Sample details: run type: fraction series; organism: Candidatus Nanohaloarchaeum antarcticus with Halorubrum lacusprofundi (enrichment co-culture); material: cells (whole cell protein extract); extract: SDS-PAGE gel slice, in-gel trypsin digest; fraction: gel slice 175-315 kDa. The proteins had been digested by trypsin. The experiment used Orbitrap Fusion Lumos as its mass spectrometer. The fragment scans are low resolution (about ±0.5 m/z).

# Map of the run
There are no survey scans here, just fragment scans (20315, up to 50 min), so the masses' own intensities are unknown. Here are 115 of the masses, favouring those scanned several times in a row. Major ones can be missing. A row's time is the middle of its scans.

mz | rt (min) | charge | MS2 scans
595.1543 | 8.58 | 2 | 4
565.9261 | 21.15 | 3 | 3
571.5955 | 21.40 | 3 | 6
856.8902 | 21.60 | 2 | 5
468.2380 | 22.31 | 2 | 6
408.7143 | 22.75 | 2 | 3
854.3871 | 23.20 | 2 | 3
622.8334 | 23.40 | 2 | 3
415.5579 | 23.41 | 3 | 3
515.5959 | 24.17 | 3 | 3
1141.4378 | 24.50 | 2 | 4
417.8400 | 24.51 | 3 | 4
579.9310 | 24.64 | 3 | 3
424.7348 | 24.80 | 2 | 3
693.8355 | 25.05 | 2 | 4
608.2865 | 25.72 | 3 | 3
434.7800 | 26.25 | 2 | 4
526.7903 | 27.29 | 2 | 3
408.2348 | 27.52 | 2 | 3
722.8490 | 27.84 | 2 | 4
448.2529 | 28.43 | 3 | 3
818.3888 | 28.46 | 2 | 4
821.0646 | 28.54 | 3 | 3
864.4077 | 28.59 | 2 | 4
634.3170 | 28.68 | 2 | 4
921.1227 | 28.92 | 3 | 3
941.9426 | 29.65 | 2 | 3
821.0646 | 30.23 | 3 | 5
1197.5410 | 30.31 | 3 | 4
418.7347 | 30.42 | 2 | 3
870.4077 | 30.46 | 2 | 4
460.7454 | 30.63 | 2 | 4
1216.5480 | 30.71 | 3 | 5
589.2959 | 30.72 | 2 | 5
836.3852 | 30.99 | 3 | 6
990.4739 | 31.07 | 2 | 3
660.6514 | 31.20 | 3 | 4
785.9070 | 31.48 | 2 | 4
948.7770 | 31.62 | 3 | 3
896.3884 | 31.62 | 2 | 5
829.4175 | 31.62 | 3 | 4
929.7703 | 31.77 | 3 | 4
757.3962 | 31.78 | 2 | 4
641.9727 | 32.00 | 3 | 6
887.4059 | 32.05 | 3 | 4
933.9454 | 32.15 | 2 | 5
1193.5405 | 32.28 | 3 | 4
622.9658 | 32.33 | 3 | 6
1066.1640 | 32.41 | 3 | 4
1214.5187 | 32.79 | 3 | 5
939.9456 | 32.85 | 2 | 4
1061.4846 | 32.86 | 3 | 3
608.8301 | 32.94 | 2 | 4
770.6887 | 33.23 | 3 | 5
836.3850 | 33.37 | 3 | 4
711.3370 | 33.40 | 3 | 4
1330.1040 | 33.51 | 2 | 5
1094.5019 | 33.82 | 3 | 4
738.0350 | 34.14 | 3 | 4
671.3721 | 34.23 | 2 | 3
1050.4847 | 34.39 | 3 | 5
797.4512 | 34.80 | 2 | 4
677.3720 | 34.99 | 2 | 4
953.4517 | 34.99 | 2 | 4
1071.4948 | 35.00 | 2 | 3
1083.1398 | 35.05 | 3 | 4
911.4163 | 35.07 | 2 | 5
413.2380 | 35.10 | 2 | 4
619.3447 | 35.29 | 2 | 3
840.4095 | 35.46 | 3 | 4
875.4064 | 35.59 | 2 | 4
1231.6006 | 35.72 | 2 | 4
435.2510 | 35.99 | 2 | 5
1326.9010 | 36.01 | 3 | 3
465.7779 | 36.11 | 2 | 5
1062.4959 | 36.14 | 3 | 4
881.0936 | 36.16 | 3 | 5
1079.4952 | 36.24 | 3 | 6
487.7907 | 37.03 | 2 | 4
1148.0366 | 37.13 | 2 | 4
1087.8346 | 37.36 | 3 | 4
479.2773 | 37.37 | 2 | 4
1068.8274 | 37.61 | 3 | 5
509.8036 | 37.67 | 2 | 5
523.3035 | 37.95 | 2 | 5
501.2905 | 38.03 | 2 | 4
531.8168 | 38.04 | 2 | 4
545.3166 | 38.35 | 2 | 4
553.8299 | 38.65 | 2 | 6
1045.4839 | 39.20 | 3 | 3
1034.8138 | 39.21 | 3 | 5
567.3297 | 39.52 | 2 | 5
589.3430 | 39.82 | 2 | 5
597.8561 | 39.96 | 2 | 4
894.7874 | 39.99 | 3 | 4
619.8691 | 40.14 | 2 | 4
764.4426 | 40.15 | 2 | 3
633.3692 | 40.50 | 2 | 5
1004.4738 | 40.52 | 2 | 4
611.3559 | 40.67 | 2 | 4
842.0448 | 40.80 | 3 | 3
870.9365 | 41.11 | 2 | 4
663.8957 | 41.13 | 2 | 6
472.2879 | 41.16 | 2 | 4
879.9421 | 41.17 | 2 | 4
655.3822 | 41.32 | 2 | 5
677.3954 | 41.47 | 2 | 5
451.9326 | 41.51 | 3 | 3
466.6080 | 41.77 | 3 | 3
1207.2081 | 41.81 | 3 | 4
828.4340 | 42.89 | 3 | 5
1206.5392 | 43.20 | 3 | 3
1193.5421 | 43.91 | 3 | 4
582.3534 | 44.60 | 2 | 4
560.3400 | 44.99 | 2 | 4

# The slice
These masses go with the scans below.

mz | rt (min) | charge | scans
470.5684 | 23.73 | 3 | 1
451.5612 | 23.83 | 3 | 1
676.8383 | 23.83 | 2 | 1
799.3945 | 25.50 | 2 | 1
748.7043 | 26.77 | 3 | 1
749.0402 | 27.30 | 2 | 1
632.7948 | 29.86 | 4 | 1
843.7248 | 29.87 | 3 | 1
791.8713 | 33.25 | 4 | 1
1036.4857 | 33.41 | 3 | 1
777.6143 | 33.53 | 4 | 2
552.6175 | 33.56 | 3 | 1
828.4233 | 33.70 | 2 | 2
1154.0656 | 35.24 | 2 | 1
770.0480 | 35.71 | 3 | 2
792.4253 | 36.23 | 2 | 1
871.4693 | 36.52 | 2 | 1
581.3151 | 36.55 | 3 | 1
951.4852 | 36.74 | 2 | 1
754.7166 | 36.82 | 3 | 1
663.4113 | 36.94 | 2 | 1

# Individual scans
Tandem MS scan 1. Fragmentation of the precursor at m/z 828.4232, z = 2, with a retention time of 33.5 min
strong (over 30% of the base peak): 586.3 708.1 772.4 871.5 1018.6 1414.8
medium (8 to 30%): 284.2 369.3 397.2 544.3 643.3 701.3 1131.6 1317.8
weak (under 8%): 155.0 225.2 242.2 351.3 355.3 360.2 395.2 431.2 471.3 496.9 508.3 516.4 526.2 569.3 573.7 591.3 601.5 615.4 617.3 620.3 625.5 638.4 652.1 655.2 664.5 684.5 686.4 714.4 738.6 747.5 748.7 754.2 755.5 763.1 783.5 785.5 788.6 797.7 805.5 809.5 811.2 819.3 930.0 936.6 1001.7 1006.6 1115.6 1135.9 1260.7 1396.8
Assigned peaks: 360.2 is y3 | 586.3 is y5 | 701.3 is y6 | 772.4 is y7 | 871.5 is y8 | 1018.6 is y9 | 1131.6 is y10 | 1260.7 is y11 | 1317.8 is y12 | 1414.8 is y13 | 708.1 is y13^2 | 242.2 is b2 | 638.4 is b6 | 785.5 is b7 | 569.3 is y5-17 | 763.1 is y14-18^2 | 225.2 is b2-17 | 508.3 is b5-17 | 620.3 is b6-18
Potential peptides:
  LQPGEIFVADPEQGR	99%

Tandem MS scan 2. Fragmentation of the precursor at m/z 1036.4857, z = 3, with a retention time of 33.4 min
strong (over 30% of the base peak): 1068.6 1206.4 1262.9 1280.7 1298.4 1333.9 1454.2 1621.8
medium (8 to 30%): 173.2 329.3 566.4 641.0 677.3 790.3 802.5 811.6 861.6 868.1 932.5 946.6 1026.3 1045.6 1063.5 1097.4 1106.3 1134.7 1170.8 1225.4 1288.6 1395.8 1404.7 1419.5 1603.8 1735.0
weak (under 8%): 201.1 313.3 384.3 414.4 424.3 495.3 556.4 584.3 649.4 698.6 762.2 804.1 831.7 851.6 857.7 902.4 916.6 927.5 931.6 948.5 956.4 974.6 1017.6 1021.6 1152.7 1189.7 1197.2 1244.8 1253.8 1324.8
Assigned peaks: 802.5 is y7 | 931.6 is y8 | 1068.6 is y9 | 1280.7 is y11 | 641.0 is y11^2 | 1395.8 is y12 | 698.6 is y12^2 | 1621.8 is y14 | 811.6 is y14^2 | 1735.0 is y15 | 868.1 is y15^2 | 1026.3 is y18^2 | 1106.3 is y19^2 | 1170.8 is y20^2 | 1206.4 is y21^2 | 1262.9 is y22^2 | 1298.4 is y23^2 | 1333.9 is y24^2 | 1454.2 is y27^2 | 329.3 is b4 | 584.3 is b7 | 1197.2 is y21-18^2 | 1253.8 is y22-18^2 | 1324.8 is y24-18^2 | 424.3 is b5-18 | 495.3 is b6-18 | 566.4 is b7-18 | 173.2 is a2 | 414.4 is a5 | 556.4 is a7 | 1189.7 is a12
Potential peptides:
  TVAGIAAIAEC(+57.02)C(+57.02)GVLPEDPDHEPRTDDAK	99%

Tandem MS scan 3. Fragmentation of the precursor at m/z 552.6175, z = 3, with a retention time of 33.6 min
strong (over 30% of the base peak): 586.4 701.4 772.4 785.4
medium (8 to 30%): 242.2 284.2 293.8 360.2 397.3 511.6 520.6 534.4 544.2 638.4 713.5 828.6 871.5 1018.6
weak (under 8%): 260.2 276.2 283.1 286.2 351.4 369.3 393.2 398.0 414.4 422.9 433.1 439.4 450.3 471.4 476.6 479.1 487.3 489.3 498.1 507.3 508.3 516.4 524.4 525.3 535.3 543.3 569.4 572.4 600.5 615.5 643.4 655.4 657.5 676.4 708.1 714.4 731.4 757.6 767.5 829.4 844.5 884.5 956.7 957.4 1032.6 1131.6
The same neutral mass as scan 1, in a different charge state and at about the same time. Recurring here: scan 1's y3, y5, y6, y7, y8, y9, y10 and y13^2.
Assigned peaks: 360.2 is y3 | 489.3 is y4 | 586.4 is y5 | 293.8 is y5^2 | 701.4 is y6 | 772.4 is y7 | 871.5 is y8 | 1018.6 is y9 | 1131.6 is y10 | 708.1 is y13^2 | 242.2 is b2 | 525.3 is b5 | 638.4 is b6 | 785.4 is b7 | 393.2 is b7^2 | 884.5 is b8 | 507.3 is b5-18
Potential peptides:
  LQPGEIFVADPEQGR	99%

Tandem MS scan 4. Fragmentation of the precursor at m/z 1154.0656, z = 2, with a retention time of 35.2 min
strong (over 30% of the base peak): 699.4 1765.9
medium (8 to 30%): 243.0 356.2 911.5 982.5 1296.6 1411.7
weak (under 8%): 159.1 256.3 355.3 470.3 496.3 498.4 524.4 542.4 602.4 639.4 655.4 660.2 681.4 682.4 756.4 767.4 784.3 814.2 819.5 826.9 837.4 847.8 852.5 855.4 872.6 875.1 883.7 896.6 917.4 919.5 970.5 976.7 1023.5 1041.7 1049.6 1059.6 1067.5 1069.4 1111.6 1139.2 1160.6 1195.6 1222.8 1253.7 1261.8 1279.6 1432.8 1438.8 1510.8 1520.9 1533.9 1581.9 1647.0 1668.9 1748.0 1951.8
Assigned peaks: 602.4 is y6 | 699.4 is y7 | 911.5 is y9 | 982.5 is y10 | 1111.6 is y11 | 1296.6 is y13 | 1411.7 is y14 | 1510.8 is y15 | 1581.9 is y16 | 1668.9 is y17 | 1765.9 is y18 | 1951.8 is y19 | 976.7 is y19^2 | 243.0 is b2 | 356.2 is b3 | 542.4 is b4 | 639.4 is b5 | 896.6 is b8 | 256.3 is y2-18 | 681.4 is y7-18 | 1279.6 is y13-17 | 524.4 is b4-18 | 159.1 is imm(W)
Potential peptides:
  ELIWPSAVDGQEAPDPPSSGVR	99%

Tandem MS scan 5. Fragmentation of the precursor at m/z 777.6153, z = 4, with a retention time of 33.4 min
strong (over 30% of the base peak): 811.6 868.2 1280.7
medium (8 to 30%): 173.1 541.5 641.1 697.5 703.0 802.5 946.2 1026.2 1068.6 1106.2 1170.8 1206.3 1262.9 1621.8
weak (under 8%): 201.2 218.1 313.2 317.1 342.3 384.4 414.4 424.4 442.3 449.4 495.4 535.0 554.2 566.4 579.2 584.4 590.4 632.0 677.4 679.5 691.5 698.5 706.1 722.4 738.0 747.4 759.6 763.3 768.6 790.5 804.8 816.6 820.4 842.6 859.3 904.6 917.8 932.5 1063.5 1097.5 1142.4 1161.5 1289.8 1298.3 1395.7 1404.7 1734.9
The same neutral mass as scan 2, at another charge and at about the same time. The peaks in common include scan 2's y15, y15^2, y18^2, y19^2, y20^2, y21^2, y22^2 and y23^2.
Assigned peaks: 218.1 is y2 | 802.5 is y7 | 1068.6 is y9 | 1280.7 is y11 | 641.1 is y11^2 | 1395.7 is y12 | 1621.8 is y14 | 811.6 is y14^2 | 541.5 is y14^3 | 1734.9 is y15 | 868.2 is y15^2 | 946.2 is y17^2 | 1026.2 is y18^2 | 1106.2 is y19^2 | 1170.8 is y20^2 | 1206.3 is y21^2 | 1262.9 is y22^2 | 1298.3 is y23^2 | 442.3 is b5 | 584.4 is b7 | 697.5 is b8 | 768.6 is b9 | 424.4 is b5-18 | 495.4 is b6-18 | 566.4 is b7-18 | 679.5 is b8-18 | 173.1 is a2 | 414.4 is a5
Potential peptides:
  TVAGIAAIAEC(+57.02)C(+57.02)GVLPEDPDHEPRTDDAK	99%

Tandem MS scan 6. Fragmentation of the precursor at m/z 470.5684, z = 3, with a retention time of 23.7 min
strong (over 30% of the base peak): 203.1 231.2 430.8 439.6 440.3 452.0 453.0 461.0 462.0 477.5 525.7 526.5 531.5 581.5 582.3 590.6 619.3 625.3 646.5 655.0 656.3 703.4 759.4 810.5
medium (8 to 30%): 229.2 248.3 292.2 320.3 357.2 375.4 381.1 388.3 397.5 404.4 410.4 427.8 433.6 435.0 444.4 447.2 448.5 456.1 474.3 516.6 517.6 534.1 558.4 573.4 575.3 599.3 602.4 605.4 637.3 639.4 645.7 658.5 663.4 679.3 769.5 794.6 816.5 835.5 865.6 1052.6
Assigned peaks: 248.3 is y2 | 474.3 is y4 | 575.3 is y5 | 646.5 is y6 | 759.4 is y7 | 477.5 is y8^2 | 525.7 is y9^2 | 590.6 is y10^2 | 655.0 is y11^2 | 231.2 is b2 | 835.5 is b7 | 558.4 is y5-17 | 203.1 is a2
Potential peptides:
  TEEPH(+57.02)IATPETK	70%

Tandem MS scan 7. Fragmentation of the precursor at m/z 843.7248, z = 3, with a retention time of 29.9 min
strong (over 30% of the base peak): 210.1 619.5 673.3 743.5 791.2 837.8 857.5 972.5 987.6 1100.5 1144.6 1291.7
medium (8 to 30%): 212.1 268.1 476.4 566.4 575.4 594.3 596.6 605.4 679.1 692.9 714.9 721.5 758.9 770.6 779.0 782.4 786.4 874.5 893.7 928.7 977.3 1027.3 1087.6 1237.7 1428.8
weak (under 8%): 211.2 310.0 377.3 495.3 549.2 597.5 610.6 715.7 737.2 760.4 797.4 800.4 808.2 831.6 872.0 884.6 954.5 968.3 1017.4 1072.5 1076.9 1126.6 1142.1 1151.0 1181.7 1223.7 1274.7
Assigned peaks: 377.3 is y3 | 476.4 is y4 | 575.4 is y5 | 743.5 is y7 | 1087.6 is y10 | 1144.6 is y11 | 1291.7 is y12 | 1428.8 is y13 | 714.9 is y13^2 | 872.0 is y16^2 | 928.7 is y17^2 | 1151.0 is y22^2 | 673.3 is b7 | 786.4 is b8 | 1100.5 is b11 | 1237.7 is b12 | 619.5 is b12^2 | 692.9 is b13^2 | 721.5 is b14^2 | 893.7 is b17^2 | 1027.3 is b20^2 | 1126.6 is y11-18 | 1274.7 is y12-17 | 610.6 is b12-18^2 | 884.6 is b17-18^2 | 1072.5 is a11 | 779.0 is b15^2 or y14^2 | 857.5 is y8 or b9 | 972.5 is b10 or y9 | 977.3 is b19^2 or y18-18^2 | 837.8 is precursor-18^3
Potential peptides:
  ARDSAGDIADQHFGDDNPAVVMAR at M+1	99%

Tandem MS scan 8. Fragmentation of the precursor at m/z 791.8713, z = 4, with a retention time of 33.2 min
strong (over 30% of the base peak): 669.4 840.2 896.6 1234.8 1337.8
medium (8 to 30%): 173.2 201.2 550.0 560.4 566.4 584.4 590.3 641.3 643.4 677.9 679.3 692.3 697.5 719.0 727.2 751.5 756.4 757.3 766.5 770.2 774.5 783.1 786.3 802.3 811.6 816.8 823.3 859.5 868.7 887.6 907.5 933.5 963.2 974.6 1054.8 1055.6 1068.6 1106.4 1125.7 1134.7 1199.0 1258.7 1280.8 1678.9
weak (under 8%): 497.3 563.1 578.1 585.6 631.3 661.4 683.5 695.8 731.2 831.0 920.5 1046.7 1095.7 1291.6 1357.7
Assigned peaks: 859.5 is y7 | 1125.7 is y9 | 1337.8 is y11 | 669.4 is y11^2 | 727.2 is y12^2 | 1678.9 is y14 | 840.2 is y14^2 | 560.4 is y14^3 | 896.6 is y15^2 | 631.3 is y16^3 | 974.6 is y17^2 | 1054.8 is y18^2 | 1134.7 is y19^2 | 1199.0 is y20^2 | 1234.8 is y21^2 | 1291.6 is y22^2 | 201.2 is b2 | 584.4 is b7 | 697.5 is b8 | 963.2 is b19^2 | 831.0 is y14-18^2 | 566.4 is b7-18 | 173.2 is a2 | 887.6 is y15-18^2 or b25^3
Potential peptides:
  TVAGIAAIAEC(+57.02)C(+57.02)GVLPEDPDHEPRTD(+57.02)DAK	20%
  TVAGIAAIAEC(+57.02)C(+57.02)GVLPEDPDHEPRTDD(+57.02)AK	20%
  TVAGIAAIAEC(+57.02)C(+57.02)GVLPEDPDH(+57.02)EPRTDDAK	20%
  TVAGIAAIAEC(+57.02)C(+57.02)GVLPEDPDHE(+57.02)PRTDDAK	10%
The peaks do not settle the modification site.

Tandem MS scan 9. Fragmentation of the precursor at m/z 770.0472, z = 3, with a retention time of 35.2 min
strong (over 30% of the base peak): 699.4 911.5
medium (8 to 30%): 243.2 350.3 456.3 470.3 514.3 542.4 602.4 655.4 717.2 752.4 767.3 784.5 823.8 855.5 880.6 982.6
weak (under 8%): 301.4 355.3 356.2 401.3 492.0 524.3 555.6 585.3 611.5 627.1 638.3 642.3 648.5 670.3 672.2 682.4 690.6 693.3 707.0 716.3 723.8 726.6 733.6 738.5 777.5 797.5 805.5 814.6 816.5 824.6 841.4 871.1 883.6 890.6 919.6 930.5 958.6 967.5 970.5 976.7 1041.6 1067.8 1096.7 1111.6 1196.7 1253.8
Assigned peaks: 602.4 is y6 | 699.4 is y7 | 350.3 is y7^2 | 814.6 is y8 | 911.5 is y9 | 456.3 is y9^2 | 982.6 is y10 | 1111.6 is y11 | 883.6 is y18^2 | 976.7 is y19^2 | 243.2 is b2 | 356.2 is b3 | 542.4 is b4 | 797.5 is b7 | 1196.7 is b11 | 401.3 is y4-17 | 585.3 is y6-17 | 682.4 is y7-17 | 524.3 is b4-18 | 514.3 is a4
Potential peptides:
  ELIWPSAVDGQEAPDPPSSGVR at M+1	99%

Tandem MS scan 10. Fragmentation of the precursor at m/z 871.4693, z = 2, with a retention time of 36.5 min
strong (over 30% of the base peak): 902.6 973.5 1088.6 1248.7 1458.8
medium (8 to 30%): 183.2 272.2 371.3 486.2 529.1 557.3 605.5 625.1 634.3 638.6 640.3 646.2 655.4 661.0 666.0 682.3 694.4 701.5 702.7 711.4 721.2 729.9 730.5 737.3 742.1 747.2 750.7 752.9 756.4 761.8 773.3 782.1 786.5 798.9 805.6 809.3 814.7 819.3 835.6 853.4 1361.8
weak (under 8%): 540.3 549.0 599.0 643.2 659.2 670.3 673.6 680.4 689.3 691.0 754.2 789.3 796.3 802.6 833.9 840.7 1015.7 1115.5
Assigned peaks: 272.2 is y2 | 371.3 is y3 | 605.5 is y5 | 805.6 is y7 | 902.6 is y8 | 973.5 is y9 | 1088.6 is y10 | 1248.7 is y11 | 625.1 is y11^2 | 1361.8 is y12 | 1458.8 is y13 | 729.9 is y13^2 | 786.5 is y14^2 | 840.7 is b8 | 701.5 is y6-17
Potential peptides:
  AVIPLC(+57.02)DAPSIYAVPR	99%

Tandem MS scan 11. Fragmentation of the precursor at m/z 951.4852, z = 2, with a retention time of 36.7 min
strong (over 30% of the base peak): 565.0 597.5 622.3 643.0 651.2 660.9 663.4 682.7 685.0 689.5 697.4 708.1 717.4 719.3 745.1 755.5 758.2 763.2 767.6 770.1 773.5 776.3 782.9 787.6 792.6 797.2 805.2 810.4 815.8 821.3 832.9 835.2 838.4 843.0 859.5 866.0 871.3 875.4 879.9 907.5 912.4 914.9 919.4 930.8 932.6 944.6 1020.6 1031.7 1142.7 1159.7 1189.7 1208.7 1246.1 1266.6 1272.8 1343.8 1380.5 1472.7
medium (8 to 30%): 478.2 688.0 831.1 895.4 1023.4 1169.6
Assigned peaks: 944.6 is y8 | 1031.7 is y9 | 1159.7 is y10 | 1272.8 is y11 | 1343.8 is y12 | 1142.7 is b12
Potential peptides:
  EGGSVEAIQSPSMLELVR	80%

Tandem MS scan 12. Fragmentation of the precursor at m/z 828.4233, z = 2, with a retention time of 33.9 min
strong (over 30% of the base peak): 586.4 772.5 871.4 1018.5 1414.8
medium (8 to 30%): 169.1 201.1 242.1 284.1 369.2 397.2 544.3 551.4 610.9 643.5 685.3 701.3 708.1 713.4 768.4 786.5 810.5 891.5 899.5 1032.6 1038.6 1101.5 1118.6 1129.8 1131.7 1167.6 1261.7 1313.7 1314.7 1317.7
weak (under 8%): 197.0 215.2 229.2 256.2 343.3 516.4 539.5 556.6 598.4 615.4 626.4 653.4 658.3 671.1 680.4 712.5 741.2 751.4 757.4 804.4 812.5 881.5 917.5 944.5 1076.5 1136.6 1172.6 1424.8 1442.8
The same precursor as scan 1 and at about the same time. The peaks in common include that scan's y6, y7, y8, y9, y10, y12, y13 and y13^2.
Assigned peaks: 586.4 is y5 | 701.3 is y6 | 772.5 is y7 | 871.4 is y8 | 1018.5 is y9 | 1131.7 is y10 | 1317.7 is y12 | 1414.8 is y13 | 708.1 is y13^2 | 242.1 is b2 | 1167.6 is b11 | 1424.8 is b13 | 215.2 is y2-17 | 343.3 is y3-17 | 768.4 is b7-17 | 757.4 is a7
Potential peptides:
  LQPGEIFVADPEQGR	99%

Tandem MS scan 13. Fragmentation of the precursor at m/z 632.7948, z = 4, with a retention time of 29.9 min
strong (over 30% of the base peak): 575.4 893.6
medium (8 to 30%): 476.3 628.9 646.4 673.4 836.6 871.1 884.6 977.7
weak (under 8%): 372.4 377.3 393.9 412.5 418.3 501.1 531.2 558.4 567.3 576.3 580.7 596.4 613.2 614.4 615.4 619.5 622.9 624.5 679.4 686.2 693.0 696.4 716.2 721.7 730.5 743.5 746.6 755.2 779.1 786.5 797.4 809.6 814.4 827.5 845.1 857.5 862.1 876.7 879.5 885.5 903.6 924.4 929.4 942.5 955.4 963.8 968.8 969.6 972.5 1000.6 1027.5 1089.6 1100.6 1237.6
Assigned peaks: 377.3 is y3 | 476.3 is y4 | 575.4 is y5 | 646.4 is y6 | 743.5 is y7 | 372.4 is y7^2 | 673.4 is b7 | 786.5 is b8 | 1100.6 is b11 | 1237.6 is b12 | 693.0 is b13^2 | 893.6 is b17^2 | 977.7 is b19^2 | 884.6 is b17-18^2 | 836.6 is y15^2 or b16^2 | 576.3 is y5 M+1
Potential peptides:
  ARDSAGDIADQHFGDDNPAVVMAR	99%

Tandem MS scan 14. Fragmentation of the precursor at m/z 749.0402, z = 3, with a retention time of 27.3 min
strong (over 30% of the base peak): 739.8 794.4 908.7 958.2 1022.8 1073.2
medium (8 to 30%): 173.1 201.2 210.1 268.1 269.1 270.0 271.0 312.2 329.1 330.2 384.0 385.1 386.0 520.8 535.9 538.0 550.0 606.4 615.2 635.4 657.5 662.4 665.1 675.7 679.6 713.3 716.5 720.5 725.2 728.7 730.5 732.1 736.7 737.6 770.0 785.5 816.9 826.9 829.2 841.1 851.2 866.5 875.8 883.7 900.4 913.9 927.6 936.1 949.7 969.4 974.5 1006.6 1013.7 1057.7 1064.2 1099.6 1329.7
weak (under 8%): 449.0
Assigned peaks: 785.5 is y7 | 535.9 is y9^2 | 615.2 is y11^2 | 679.6 is y12^2 | 794.4 is y14^2 | 851.2 is y15^2 | 908.7 is y16^2 | 958.2 is y17^2 | 1022.8 is y18^2 | 1073.2 is y19^2 | 201.2 is b2 | 330.2 is b3 | 730.5 is b13^2 | 949.7 is b17^2 | 312.2 is b3-18 | 173.1 is a2
Potential peptides:
  VTEVDLDDETGERHVTTSIK at M+1	99%

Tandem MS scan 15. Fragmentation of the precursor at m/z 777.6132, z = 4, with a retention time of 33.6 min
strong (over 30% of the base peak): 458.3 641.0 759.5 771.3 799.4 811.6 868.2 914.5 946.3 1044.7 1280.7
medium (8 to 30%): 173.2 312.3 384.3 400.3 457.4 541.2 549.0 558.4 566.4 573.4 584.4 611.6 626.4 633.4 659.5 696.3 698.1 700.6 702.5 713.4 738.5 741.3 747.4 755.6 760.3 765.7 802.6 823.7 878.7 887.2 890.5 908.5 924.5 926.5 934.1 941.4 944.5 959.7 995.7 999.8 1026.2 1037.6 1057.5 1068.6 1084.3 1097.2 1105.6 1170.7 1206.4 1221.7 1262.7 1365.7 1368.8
Same precursor as scan 5 and at about the same time. Recurring here: scan 5's y9, y11, y11^2, y14^2, y15^2, y18^2, y20^2 and y21^2.
Assigned peaks: 802.6 is y7 | 1068.6 is y9 | 1280.7 is y11 | 641.0 is y11^2 | 811.6 is y14^2 | 868.2 is y15^2 | 1026.2 is y18^2 | 1170.7 is y20^2 | 1206.4 is y21^2 | 584.4 is b7 | 1057.5 is b11 | 914.5 is b18^2 | 1097.2 is y19-18^2 | 566.4 is b7-18 | 173.2 is a2 | 946.3 is y17^2 or y26^3 | 1262.7 is y22^2 or y11-18
Potential peptides:
  TVAGIAAIAEC(+57.02)C(+57.02)GVLPEDPDHEPRTDDAK	99%

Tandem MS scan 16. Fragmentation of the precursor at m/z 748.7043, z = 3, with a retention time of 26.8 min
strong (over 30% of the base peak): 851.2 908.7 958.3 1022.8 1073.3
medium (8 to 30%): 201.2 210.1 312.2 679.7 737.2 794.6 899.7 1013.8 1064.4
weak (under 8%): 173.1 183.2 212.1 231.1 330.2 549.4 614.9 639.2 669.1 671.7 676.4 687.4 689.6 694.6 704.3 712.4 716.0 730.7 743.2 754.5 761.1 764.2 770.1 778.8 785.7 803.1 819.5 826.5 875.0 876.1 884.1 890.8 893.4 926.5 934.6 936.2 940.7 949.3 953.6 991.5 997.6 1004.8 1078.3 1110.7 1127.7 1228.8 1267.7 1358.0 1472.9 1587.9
Assigned peaks: 549.4 is y5 | 1127.7 is y10 | 1228.8 is y11 | 614.9 is y11^2 | 679.7 is y12^2 | 1472.9 is y13 | 737.2 is y13^2 | 1587.9 is y14 | 794.6 is y14^2 | 851.2 is y15^2 | 908.7 is y16^2 | 958.3 is y17^2 | 1022.8 is y18^2 | 1073.3 is y19^2 | 201.2 is b2 | 1013.8 is y18-18^2 | 183.2 is b2-18 | 312.2 is b3-18 | 173.1 is a2 | 1064.4 is y19-18^2 or y19-17^2
Potential peptides:
  VTEVDLDDETGERHVTTSIK	99%

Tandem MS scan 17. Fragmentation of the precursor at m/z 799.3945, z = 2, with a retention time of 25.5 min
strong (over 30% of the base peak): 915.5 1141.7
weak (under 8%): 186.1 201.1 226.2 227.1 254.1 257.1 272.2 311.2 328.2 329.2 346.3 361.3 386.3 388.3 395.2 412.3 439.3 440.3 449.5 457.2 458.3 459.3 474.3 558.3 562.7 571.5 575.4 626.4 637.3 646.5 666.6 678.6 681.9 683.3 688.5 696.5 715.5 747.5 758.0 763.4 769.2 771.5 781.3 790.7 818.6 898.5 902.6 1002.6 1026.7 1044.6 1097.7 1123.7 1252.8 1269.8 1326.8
Assigned peaks: 361.3 is y3 | 646.5 is y6 | 747.5 is y7 | 915.5 is y9 | 458.3 is y9^2 | 1044.6 is y10 | 1141.7 is y11 | 571.5 is y11^2 | 1326.8 is y13 | 457.2 is b5 | 1123.7 is y11-18 | 626.4 is y12-18^2 | 311.2 is b4-18 | 439.3 is b5-18
Potential peptides:
  EAAGQPEPATATIEGR	99%

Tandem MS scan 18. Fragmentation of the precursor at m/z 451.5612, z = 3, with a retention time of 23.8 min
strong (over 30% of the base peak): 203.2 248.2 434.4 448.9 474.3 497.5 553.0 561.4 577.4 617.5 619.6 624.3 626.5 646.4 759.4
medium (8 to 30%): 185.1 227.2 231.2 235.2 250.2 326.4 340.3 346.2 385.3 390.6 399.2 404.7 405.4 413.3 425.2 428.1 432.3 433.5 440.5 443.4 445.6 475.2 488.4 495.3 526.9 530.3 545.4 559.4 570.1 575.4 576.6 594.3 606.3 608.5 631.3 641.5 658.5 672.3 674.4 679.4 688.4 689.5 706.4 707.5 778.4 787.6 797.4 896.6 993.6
Assigned peaks: 248.2 is y2 | 474.3 is y4 | 575.4 is y5 | 646.4 is y6 | 759.4 is y7 | 896.6 is y8 | 448.9 is y8^2 | 993.6 is y9 | 497.5 is y9^2 | 626.5 is y11^2 | 231.2 is b2 | 594.3 is b5 | 778.4 is b7 | 440.5 is b8^2 | 203.2 is a2 | 445.6 is precursor-18^3 | 475.2 is y4 M+1
Potential peptides:
  TEEPHIATPETK	99%

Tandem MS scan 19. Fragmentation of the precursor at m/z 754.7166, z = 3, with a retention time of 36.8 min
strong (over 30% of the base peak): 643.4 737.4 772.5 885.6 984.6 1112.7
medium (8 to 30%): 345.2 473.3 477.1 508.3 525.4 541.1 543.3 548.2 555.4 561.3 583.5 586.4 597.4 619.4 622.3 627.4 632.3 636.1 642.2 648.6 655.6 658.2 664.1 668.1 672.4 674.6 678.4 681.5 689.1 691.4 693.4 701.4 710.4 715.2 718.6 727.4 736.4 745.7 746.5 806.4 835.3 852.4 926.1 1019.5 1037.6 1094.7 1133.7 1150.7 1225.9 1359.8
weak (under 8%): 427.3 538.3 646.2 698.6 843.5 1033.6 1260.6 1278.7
Assigned peaks: 473.3 is y4 | 586.4 is y5 | 643.4 is y6 | 772.5 is y7 | 885.6 is y8 | 984.6 is y9 | 1112.7 is y10 | 1225.9 is y11 | 561.3 is b5 | 852.4 is b8 | 1037.6 is b10 | 1150.7 is b11 | 1278.7 is b12 | 543.3 is b5-18 | 1260.6 is b12-18 | 345.2 is b3 or y3
Potential peptides:
  SEQSEYGAGQIQVLEGLQAVR	99%

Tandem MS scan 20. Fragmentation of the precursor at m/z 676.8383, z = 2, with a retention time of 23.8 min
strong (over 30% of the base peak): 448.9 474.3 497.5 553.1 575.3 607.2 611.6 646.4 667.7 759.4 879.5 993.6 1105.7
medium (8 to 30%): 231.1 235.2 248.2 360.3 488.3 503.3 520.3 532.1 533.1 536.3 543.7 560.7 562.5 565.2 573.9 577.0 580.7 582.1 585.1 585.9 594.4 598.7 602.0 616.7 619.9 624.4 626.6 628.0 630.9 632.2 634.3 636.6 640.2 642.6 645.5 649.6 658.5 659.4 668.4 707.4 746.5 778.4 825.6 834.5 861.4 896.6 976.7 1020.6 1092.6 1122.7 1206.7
Same neutral mass as scan 18, at another charge and at about the same time. The peaks in common include scan 18's y5, y6, y7, y8, y8^2, y9, y9^2 and y11^2.
Assigned peaks: 248.2 is y2 | 474.3 is y4 | 575.3 is y5 | 646.4 is y6 | 759.4 is y7 | 896.6 is y8 | 448.9 is y8^2 | 993.6 is y9 | 497.5 is y9^2 | 1122.7 is y10 | 626.6 is y11^2 | 231.1 is b2 | 360.3 is b3 | 594.4 is b5 | 707.4 is b6 | 778.4 is b7 | 879.5 is b8 | 1105.7 is b10 | 1206.7 is b11 | 861.4 is b8-18 | 667.7 is precursor-18^2
Potential peptides:
  TEEPHIATPETK	99%

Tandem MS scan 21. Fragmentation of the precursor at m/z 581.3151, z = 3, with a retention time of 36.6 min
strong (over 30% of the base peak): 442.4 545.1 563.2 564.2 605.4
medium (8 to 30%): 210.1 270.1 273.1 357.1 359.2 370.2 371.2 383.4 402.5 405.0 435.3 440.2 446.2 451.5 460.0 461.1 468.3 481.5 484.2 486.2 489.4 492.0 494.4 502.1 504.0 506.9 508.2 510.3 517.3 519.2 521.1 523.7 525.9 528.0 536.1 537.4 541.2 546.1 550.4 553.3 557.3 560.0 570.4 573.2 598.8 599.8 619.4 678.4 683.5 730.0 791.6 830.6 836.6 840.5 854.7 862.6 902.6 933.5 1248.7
Same neutral mass as scan 10, in a different charge state and at about the same time. Recurring here: that scan's b8, y3, y5, y8, y11 and y13^2.
Assigned peaks: 371.2 is y3 | 442.4 is y4 | 605.4 is y5 | 902.6 is y8 | 545.1 is y10^2 | 1248.7 is y11 | 730.0 is y13^2 | 494.4 is b5 | 840.5 is b8 | 504.0 is b10-18^2
Potential peptides:
  AVIPLC(+57.02)DAPSIYAVPR	90%

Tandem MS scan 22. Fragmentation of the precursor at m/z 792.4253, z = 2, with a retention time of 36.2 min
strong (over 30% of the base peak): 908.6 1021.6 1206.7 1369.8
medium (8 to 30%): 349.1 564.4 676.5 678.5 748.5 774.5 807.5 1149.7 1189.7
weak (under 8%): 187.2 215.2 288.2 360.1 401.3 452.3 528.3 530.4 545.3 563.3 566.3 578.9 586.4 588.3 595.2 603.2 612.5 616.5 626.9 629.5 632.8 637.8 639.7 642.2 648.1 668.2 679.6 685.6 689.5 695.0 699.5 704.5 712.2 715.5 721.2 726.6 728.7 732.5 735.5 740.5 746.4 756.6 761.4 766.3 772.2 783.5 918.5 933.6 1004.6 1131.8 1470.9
Assigned peaks: 288.2 is y2 | 401.3 is y3 | 564.4 is y4 | 678.5 is y5 | 807.5 is y6 | 908.6 is y7 | 1021.6 is y8 | 1149.7 is y9 | 1206.7 is y10 | 1369.8 is y11 | 685.6 is y11^2 | 1470.9 is y12 | 215.2 is b2 | 563.3 is b5 | 676.5 is b6 | 1004.6 is y8-17 | 1131.8 is y9-18 | 1189.7 is y10-17 | 545.3 is b5-18 | 187.2 is a2 | 783.5 is precursor-18^2 | 679.6 is y5 M+1
Potential peptides:
  LTYGQLTENYLLR	99%

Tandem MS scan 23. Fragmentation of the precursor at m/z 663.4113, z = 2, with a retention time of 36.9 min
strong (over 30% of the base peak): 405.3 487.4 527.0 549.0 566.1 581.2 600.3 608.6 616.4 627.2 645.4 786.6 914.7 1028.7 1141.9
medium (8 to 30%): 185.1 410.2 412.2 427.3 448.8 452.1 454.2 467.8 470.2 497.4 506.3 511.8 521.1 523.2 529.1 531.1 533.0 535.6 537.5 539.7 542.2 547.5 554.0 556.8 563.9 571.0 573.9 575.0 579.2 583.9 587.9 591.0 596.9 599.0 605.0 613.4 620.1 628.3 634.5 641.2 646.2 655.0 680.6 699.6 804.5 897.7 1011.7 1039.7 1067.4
Assigned peaks: 487.4 is y4 | 600.3 is y5 | 699.6 is y6 | 786.6 is y7 | 914.7 is y8 | 1028.7 is y9 | 1141.9 is y10 | 185.1 is b2 | 412.2 is b4 | 627.2 is b6 | 523.2 is b5-17 | 628.3 is b6 M+1
Potential peptides:
  ALINQSVINIIK	99%

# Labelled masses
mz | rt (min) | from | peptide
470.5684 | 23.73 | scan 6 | TEEPH(+57.02)IATPETK (uncertain)
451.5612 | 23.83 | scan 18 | TEEPHIATPETK
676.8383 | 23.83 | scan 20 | TEEPHIATPETK
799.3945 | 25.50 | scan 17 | EAAGQPEPATATIEGR
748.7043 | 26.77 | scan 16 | VTEVDLDDETGERHVTTSIK
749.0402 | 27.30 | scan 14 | VTEVDLDDETGERHVTTSIK at M+1
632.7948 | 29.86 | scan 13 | ARDSAGDIADQHFGDDNPAVVMAR
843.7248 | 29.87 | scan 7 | ARDSAGDIADQHFGDDNPAVVMAR at M+1
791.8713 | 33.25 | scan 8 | TVAGIAAIAEC(+57.02)C(+57.02)GVLPEDPDHEPRTD(+57.02)DAK (only a guess)
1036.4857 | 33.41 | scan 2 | TVAGIAAIAEC(+57.02)C(+57.02)GVLPEDPDHEPRTDDAK
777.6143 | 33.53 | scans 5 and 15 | TVAGIAAIAEC(+57.02)C(+57.02)GVLPEDPDHEPRTDDAK
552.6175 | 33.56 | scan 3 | LQPGEIFVADPEQGR
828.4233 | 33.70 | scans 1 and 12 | LQPGEIFVADPEQGR
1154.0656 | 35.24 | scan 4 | ELIWPSAVDGQEAPDPPSSGVR
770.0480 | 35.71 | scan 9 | ELIWPSAVDGQEAPDPPSSGVR at M+1
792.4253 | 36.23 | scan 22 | LTYGQLTENYLLR
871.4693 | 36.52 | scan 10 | AVIPLC(+57.02)DAPSIYAVPR
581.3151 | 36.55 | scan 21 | AVIPLC(+57.02)DAPSIYAVPR
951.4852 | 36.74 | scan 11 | EGGSVEAIQSPSMLELVR (uncertain)
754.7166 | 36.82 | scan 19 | SEQSEYGAGQIQVLEGLQAVR
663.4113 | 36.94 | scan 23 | ALINQSVINIIK